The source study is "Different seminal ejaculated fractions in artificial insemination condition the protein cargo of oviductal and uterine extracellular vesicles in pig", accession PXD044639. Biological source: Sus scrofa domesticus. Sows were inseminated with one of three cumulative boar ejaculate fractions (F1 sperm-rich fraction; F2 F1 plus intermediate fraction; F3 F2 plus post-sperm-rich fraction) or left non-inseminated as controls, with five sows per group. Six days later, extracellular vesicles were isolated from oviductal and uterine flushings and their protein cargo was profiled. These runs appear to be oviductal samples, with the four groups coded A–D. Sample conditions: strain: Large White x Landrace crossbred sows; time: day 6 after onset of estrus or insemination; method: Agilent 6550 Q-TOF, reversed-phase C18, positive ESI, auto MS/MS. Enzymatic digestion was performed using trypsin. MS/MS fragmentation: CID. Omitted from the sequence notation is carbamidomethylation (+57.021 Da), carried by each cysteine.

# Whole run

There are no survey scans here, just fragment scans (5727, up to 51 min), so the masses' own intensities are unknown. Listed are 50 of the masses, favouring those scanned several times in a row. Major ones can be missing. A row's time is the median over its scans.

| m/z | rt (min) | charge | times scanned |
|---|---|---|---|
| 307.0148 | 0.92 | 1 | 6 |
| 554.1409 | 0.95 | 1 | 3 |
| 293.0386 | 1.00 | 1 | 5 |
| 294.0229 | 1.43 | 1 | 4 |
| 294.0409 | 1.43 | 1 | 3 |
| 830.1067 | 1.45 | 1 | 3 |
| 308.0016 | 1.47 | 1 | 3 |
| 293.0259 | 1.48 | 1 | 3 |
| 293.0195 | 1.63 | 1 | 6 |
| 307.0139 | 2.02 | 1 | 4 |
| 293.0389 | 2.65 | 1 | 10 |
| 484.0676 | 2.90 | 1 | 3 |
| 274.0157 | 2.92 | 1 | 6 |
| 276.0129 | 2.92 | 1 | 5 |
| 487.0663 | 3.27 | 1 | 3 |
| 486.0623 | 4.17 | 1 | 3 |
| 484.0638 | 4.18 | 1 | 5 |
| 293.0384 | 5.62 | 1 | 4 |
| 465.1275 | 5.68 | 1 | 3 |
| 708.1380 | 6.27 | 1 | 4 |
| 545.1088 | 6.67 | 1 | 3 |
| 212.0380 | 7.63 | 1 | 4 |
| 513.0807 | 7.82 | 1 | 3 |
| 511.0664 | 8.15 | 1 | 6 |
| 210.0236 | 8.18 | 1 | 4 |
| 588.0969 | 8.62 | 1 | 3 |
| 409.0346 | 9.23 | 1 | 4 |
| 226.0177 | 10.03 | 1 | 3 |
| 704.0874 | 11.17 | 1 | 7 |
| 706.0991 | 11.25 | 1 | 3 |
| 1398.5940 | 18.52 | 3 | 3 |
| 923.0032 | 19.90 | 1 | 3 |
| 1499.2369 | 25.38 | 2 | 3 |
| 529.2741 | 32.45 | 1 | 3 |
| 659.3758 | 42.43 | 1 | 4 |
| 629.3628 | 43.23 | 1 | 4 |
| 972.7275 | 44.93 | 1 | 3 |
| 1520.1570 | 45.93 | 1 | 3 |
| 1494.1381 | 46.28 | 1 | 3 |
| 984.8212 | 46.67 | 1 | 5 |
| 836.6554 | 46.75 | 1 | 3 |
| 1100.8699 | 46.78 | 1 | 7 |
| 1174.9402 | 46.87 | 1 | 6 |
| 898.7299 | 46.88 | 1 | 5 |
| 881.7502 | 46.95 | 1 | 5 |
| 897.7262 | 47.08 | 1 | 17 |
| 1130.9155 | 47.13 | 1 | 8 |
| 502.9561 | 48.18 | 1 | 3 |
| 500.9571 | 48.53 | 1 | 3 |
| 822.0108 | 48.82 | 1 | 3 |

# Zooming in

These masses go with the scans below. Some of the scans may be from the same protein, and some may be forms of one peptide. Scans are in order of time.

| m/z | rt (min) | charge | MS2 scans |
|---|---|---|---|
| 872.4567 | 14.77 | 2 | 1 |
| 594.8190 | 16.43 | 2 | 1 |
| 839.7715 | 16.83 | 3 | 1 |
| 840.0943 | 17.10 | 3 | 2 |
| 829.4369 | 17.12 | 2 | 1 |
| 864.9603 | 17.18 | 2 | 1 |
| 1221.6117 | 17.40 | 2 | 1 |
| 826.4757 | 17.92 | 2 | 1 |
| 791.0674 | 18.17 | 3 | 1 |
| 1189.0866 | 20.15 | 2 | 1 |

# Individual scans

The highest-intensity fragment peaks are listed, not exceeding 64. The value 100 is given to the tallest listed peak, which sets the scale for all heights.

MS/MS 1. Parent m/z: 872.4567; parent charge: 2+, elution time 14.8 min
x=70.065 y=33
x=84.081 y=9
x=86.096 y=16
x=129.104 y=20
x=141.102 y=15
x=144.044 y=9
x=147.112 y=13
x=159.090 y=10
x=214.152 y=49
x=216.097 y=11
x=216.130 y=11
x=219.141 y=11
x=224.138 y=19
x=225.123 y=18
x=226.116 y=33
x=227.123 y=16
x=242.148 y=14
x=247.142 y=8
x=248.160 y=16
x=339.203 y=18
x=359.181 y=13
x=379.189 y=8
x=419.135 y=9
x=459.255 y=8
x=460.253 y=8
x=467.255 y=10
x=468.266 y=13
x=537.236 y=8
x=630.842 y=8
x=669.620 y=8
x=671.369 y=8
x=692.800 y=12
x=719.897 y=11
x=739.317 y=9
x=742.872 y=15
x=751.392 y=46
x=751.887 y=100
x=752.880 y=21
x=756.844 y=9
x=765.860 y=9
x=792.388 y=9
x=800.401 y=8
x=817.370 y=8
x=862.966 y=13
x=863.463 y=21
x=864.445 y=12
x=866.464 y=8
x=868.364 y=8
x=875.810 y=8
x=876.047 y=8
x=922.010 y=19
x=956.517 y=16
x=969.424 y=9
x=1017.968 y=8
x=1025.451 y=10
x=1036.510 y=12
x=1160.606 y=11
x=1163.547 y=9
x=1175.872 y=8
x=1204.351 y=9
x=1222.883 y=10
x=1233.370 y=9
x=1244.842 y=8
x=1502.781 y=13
Possible sequences:
- QIPQIQGN[+0.9840]M[+15.9949]INLETK: 55%
- QIPQIQGNM[+15.9949]INLETK selected as M+1: 35%
- QIPQIQ[+0.9840]GNM[+15.9949]INLETK: 5%
Source protein: Solute carrier family 15 member 2 (SLC15A2, A0A4X1TBF2)
Peak assignments for the leading candidate: 70.065 [Imm-P], 84.081 [Imm-K-NH3], 86.096 [Imm-L/I], 147.112 [y1+], 214.152 [a2+], 224.138 [b2-H2O+], 225.123 [b2-NH3+], 242.148 [b2+], 248.160 [y2+], 339.203 [b3+], 467.255 [b4+], 742.872 [y13-H2O++], 751.887 [y13++], 864.445 [y7+], 1036.510 [y9+], 1502.781 [y13+]

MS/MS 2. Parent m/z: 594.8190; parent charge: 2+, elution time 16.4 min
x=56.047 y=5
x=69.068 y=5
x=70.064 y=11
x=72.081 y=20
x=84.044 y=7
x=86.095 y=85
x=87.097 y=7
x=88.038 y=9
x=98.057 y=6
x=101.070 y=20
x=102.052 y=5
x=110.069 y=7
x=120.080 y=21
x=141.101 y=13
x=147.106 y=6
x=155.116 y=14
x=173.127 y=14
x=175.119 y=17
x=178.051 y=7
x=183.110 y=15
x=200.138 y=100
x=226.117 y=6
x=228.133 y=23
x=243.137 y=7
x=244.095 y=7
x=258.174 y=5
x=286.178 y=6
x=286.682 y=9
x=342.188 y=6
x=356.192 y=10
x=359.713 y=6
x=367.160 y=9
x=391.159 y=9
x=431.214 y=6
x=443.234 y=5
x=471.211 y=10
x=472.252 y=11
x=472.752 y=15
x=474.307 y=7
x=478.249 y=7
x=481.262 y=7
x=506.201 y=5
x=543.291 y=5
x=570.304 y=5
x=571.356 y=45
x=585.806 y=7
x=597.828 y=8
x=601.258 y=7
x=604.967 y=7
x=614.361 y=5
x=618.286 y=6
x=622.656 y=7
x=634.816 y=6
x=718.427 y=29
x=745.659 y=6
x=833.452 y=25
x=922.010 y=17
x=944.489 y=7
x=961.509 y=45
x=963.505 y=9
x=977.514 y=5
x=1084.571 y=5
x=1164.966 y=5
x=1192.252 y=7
Possible sequences:
- NIQDFPSVLR: 99%
Source protein: Ig mu chain C region (A0A8D0SB03)
Peak assignments: 70.064 [Imm-P], 72.081 [Imm-V], 84.044 [Imm-Q-NH3], 86.095 [Imm-L/I], 87.097 [Imm-L/I M+1], 88.038 [Imm-D], 101.070 [Imm-Q], 120.080 [Imm-F], 175.119 [y1+], 200.138 [a2+], 228.133 [b2+], 286.178 [y5++], 356.192 [b3+], 359.713 [y6++], 391.159 [QDF internal], 471.211 [b4+], 472.252 [y8-H2O++], 472.752 [y8-NH3++], 474.307 [y4+], 481.262 [y8++], 571.356 [y5+], 585.806 [parent-H2O++], 601.258 [b5-NH3+], 618.286 [b5+], 718.427 [y6+], 833.452 [y7+], 944.489 [y8-NH3+], 961.509 [y8+]

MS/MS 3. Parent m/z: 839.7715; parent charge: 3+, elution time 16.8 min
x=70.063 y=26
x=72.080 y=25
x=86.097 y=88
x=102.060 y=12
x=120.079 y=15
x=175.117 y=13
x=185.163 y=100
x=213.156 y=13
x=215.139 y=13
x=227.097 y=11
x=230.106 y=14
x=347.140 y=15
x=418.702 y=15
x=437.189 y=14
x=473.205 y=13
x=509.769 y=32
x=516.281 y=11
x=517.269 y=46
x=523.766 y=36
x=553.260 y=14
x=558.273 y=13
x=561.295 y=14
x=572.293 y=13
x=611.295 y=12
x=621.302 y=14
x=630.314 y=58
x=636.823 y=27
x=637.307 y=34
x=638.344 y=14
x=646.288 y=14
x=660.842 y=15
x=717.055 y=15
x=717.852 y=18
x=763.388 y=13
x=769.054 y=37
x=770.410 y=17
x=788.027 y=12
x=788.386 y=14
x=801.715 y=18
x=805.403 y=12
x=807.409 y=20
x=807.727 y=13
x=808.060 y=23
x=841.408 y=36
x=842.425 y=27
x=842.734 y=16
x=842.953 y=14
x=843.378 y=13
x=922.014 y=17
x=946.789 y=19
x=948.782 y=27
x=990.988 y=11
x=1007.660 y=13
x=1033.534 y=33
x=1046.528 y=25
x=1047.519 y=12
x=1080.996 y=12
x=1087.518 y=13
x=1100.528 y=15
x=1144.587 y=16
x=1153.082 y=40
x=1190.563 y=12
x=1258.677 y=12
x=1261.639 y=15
Possible sequences:
- VIPSQEHLSGPLPEPFTNGEIQK: 60%
Source protein: Na(+)/H(+) exchange regulatory cofactor NHE-RF (NHERF1, A0A4X1SHQ2), if the peptide is right
Peak assignments: 70.063 [Imm-P], 72.080 [Imm-V], 86.097 [Imm-L/I], 120.079 [Imm-F], 185.163 [a2+], 213.156 [b2+], 517.269 [y9++], 621.302 [y11-H2O++], 630.314 [y11++], 637.307 [b6-NH3+], 769.054 [y21+++], 807.409 [y15++], 1033.534 [y9+], 1153.082 [y21++], 1258.677 [b12+]

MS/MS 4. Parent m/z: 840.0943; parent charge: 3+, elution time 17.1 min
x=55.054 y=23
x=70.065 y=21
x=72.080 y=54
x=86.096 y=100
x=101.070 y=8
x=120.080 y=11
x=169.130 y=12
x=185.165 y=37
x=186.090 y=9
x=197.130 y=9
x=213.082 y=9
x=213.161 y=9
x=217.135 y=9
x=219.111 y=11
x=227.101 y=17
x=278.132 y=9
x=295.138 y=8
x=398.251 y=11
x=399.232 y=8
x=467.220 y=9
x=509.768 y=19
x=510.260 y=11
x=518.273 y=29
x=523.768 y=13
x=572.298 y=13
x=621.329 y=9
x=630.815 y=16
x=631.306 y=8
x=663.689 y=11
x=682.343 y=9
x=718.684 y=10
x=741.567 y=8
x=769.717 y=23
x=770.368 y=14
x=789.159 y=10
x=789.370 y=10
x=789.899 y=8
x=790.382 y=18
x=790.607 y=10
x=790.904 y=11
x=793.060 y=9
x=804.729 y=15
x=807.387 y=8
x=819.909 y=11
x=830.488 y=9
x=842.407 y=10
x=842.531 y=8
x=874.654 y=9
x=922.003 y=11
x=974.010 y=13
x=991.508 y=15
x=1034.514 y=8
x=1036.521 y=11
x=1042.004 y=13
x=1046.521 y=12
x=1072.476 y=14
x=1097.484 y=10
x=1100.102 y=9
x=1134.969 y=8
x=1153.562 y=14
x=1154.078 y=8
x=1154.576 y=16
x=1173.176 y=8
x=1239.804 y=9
Possible sequences: no reliable match

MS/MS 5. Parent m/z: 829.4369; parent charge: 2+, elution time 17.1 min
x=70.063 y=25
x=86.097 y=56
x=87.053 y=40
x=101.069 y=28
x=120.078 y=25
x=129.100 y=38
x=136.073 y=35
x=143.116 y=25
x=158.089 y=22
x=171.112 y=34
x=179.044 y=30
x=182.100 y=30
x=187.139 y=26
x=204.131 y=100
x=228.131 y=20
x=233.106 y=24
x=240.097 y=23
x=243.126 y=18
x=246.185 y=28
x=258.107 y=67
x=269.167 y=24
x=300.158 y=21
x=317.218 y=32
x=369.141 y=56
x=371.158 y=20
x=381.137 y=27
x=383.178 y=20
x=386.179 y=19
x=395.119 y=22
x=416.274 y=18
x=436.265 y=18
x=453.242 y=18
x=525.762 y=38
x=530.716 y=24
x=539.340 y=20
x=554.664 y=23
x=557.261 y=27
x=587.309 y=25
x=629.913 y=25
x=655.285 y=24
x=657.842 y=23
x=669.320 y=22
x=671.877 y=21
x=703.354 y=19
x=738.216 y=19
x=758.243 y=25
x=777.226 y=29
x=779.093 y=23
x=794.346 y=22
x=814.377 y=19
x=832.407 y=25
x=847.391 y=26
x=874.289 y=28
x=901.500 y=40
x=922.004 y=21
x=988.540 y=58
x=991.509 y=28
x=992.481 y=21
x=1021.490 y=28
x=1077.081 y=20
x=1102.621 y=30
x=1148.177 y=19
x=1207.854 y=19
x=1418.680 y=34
Possible sequences:
- GLEQELSATGQQVLGK: 70%
Source protein: Small integral membrane protein 22 (A0A8D1M3Y9), if the peptide is right
Peak assignments: 86.097 [Imm-L/I], 101.069 [Imm-Q], 143.116 [a2+], 171.112 [b2+], 204.131 [y2+], 300.158 [b3+], 317.218 [y3+], 557.261 [b5+], 901.500 [y9+], 988.540 [y10+]

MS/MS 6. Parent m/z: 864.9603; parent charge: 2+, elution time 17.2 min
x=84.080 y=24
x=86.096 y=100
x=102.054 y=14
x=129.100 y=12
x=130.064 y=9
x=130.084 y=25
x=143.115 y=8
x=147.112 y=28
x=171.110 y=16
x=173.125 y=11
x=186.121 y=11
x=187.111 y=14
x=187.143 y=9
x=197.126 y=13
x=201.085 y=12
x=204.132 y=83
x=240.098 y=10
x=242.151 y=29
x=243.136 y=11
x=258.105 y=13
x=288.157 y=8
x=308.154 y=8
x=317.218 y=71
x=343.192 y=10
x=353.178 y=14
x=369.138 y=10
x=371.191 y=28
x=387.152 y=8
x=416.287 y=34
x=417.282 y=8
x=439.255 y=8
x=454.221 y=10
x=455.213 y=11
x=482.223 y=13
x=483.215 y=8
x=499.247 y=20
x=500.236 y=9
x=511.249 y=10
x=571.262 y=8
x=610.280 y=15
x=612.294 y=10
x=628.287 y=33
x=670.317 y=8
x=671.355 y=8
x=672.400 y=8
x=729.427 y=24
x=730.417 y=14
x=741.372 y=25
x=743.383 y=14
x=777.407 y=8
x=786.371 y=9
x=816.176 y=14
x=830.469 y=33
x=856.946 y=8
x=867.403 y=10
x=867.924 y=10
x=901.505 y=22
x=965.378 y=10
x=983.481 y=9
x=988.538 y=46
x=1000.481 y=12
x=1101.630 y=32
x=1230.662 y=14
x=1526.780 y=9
Possible sequences:
- AGLEQELSATGQQVLGK: 99%
Source protein: Small integral membrane protein 22 (A0A8D1M3Y9)
Peak assignments: 84.080 [Imm-K-NH3], 86.096 [Imm-L/I], 102.054 [Imm-E], 130.084 [y1-NH3+], 147.112 [y1+], 186.121 [y2-H2O+], 187.111 [y2-NH3+], 204.132 [y2+], 240.098 [EQ-H2O internal], 242.151 [b3+], 258.105 [EQ internal], 317.218 [y3+], 353.178 [b4-H2O+], 369.138 [EQE-H2O internal], 371.191 [b4+], 387.152 [EQE internal], 416.287 [y4+], 482.223 [b5-NH3+], 499.247 [b5+], 500.236 [LEQE internal], 610.280 [b6-H2O+], 628.287 [b6+], 671.355 [y13-NH3++], 672.400 [y6+], 729.427 [y7+], 741.372 [b7+], 830.469 [y8+], 901.505 [y9+], 983.481 [b10-NH3+], 988.538 [y10+], 1000.481 [b10+], 1101.630 [y11+], 1230.662 [y12+]

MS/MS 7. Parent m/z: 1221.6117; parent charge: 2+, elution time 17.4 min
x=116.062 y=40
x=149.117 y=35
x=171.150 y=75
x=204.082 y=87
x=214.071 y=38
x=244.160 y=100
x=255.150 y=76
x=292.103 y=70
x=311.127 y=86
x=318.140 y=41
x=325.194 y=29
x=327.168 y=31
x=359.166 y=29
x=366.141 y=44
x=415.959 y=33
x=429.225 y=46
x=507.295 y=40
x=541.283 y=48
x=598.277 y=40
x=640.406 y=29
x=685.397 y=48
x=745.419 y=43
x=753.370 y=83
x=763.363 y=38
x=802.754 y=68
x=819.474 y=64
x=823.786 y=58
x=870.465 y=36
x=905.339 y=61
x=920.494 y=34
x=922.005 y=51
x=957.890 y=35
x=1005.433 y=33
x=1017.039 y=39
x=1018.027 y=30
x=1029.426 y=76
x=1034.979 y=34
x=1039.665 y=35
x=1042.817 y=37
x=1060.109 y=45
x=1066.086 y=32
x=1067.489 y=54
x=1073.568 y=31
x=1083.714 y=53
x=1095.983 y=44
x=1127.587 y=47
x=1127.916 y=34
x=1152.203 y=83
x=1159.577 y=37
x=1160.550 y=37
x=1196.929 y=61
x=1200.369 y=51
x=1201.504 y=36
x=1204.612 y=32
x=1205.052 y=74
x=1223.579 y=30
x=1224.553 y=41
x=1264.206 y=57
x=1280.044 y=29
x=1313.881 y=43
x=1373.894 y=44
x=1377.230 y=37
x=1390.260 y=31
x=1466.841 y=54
Possible sequences:
- EVAEAATVVAAAEAGAGEDASSQLPK: 60%
Source protein: Synaptic vesicle membrane protein VAT-1 homolog (VAT1, A0A8D0YLH0), if the peptide is right
Peak assignments: 753.370 [b8-H2O+], 870.465 [b9+], 1159.577 [y12+]

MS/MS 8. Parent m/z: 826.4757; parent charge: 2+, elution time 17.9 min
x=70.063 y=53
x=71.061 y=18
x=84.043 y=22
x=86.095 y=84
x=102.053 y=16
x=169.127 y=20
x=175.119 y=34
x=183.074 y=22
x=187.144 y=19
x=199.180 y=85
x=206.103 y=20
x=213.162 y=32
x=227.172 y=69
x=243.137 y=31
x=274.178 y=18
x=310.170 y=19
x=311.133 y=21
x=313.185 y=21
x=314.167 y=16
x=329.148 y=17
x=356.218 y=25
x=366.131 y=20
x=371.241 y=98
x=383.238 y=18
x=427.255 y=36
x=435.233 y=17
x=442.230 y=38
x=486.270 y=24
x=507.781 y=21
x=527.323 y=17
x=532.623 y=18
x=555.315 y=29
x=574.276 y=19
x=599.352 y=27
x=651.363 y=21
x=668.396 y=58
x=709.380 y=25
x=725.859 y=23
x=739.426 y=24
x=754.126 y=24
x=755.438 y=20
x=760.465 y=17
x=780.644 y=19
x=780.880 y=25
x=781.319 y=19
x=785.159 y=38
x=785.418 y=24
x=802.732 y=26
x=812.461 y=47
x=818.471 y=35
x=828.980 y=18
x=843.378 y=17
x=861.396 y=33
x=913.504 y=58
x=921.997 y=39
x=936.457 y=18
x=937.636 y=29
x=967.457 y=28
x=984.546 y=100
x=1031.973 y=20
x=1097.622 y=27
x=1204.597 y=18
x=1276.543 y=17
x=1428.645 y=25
Possible sequences:
- LLEAQIATGGVIDPVR: 99%
Source protein: Epiplakin (A0A8D0NKH7)
Peak assignments: 70.063 [Imm-P], 84.043 [Imm-E-H2O], 86.095 [Imm-L/I], 175.119 [y1+], 199.180 [a2+], 227.172 [b2+], 311.133 [EAQ-H2O internal], 313.185 [AQI internal], 329.148 [EAQ internal], 356.218 [b3+], 371.241 [y3+], 427.255 [b4+], 442.230 [LEAQ internal], 486.270 [y4+], 555.315 [b5+], 599.352 [y5+], 651.363 [b6-NH3+], 668.396 [b6+], 739.426 [b7+], 755.438 [y7+], 812.461 [y8+], 913.504 [y9+], 984.546 [y10+], 1097.622 [y11+]

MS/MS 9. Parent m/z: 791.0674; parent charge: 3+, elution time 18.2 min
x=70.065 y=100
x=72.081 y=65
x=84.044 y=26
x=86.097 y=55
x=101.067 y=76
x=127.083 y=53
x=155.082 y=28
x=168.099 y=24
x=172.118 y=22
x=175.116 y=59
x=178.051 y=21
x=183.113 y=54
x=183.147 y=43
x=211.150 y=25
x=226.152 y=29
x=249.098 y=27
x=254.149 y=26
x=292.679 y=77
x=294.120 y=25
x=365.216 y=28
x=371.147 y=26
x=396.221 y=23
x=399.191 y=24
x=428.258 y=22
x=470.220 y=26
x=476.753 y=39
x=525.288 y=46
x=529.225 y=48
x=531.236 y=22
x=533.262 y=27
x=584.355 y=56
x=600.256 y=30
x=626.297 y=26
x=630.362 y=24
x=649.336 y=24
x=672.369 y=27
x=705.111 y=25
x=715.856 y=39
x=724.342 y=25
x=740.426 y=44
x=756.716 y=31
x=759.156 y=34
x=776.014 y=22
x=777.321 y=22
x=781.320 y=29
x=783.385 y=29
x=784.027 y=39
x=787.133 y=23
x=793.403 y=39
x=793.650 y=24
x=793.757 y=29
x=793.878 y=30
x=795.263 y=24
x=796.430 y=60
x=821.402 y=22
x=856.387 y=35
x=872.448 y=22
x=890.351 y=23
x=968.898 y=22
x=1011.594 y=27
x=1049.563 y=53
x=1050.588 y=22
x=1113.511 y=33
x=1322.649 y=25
Possible sequences:
- AGAEAEAGAGAGAGAPLPGVPDPGAALR: 90%
Source protein: Epiplakin (A0A8D0NKH7)
Peak assignments: 70.065 [Imm-P], 72.081 [Imm-V], 84.044 [Imm-E-H2O], 86.097 [Imm-L/I], 175.116 [y1+], 254.149 [PGV internal], 292.679 [y6++], 365.216 [PLPG internal], 525.288 [y11++], 529.225 [b6+], 584.355 [y6+], 600.256 [b7+], 630.362 [y13++], 796.430 [y8+], 856.387 [b11+], 1049.563 [y11+], 1322.649 [b17+]

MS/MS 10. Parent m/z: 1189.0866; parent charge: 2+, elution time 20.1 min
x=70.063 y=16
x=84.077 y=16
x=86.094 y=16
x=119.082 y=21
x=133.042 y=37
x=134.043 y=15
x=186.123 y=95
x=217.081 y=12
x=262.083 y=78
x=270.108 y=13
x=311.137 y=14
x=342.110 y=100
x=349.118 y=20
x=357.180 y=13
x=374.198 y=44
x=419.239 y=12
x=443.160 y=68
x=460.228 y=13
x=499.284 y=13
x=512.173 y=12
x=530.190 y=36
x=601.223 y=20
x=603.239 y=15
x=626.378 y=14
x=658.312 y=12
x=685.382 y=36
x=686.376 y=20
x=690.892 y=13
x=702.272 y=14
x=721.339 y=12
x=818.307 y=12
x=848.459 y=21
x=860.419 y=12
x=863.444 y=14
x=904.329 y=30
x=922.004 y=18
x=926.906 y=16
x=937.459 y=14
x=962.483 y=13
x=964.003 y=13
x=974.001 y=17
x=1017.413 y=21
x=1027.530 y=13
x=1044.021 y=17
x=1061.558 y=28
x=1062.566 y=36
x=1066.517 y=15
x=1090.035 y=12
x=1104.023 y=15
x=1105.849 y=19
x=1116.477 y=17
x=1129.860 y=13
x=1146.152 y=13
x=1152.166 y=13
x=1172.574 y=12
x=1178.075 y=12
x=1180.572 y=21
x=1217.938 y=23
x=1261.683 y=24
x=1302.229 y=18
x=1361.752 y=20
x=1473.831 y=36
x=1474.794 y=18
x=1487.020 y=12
Possible sequences:
- STGKPTLYNVSLVLSDTASTCY: 99%
Source protein: Ig mu chain C region (A0A8D0SB03)
Peak assignments: 70.063 [Imm-P], 86.094 [Imm-L/I], 133.042 [Imm-C(cam)], 186.123 [GK internal], 217.081 [DT internal], 262.083 [TC internal], 342.110 [y2+], 357.180 [b4-NH3+], 374.198 [b4+], 443.160 [y3+], 512.173 [y4-H2O+], 530.190 [y4+], 601.223 [y5+], 685.382 [b7+], 702.272 [y6+], 848.459 [b8+], 904.329 [y8+], 962.483 [b9+], 1017.413 [y9+], 1061.558 [b10+], 1062.566 [b10+ M+1], 1066.517 [y19++], 1090.035 [b21-NH3++], 1116.477 [y10+], 1180.572 [parent-NH3++], 1261.683 [b12+], 1473.831 [b14+]

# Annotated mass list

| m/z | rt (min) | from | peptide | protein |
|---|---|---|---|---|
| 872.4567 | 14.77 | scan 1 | QIPQIQGN[+0.9840]M[+15.9949]INLETK (modification uncertain) | SLC15A2 |
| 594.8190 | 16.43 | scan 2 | NIQDFPSVLR | Ig mu chain C region (A0A8D0SB03) |
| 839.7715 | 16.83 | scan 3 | VIPSQEHLSGPLPEPFTNGEIQK (uncertain) | NHERF1, if the peptide is right |
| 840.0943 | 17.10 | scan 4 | no label | - |
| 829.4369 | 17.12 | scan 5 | GLEQELSATGQQVLGK (uncertain) | Small integral membrane protein 22 (A0A8D1M3Y9), if the peptide is right |
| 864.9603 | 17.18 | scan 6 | AGLEQELSATGQQVLGK | Small integral membrane protein 22 (A0A8D1M3Y9) |
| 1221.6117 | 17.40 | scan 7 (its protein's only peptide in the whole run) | EVAEAATVVAAAEAGAGEDASSQLPK (uncertain) | VAT1, if the peptide is right (rests on one peptide) |
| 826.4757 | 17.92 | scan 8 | LLEAQIATGGVIDPVR | Epiplakin (A0A8D0NKH7) |
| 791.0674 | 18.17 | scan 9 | AGAEAEAGAGAGAGAPLPGVPDPGAALR | Epiplakin (A0A8D0NKH7) |
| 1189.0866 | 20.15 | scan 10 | STGKPTLYNVSLVLSDTASTCY | Ig mu chain C region (A0A8D0SB03) |

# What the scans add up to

- Scans 2 and 10: 2 peptides of Ig mu chain C region (A0A8D0SB03). These scans cover residues 124-133 and 505-526 of its 526 residues.
- Scans 8 and 9: 2 peptides of Epiplakin (A0A8D0NKH7). These scans cover residues 727-742 and 2499-2526 of its 5048 residues.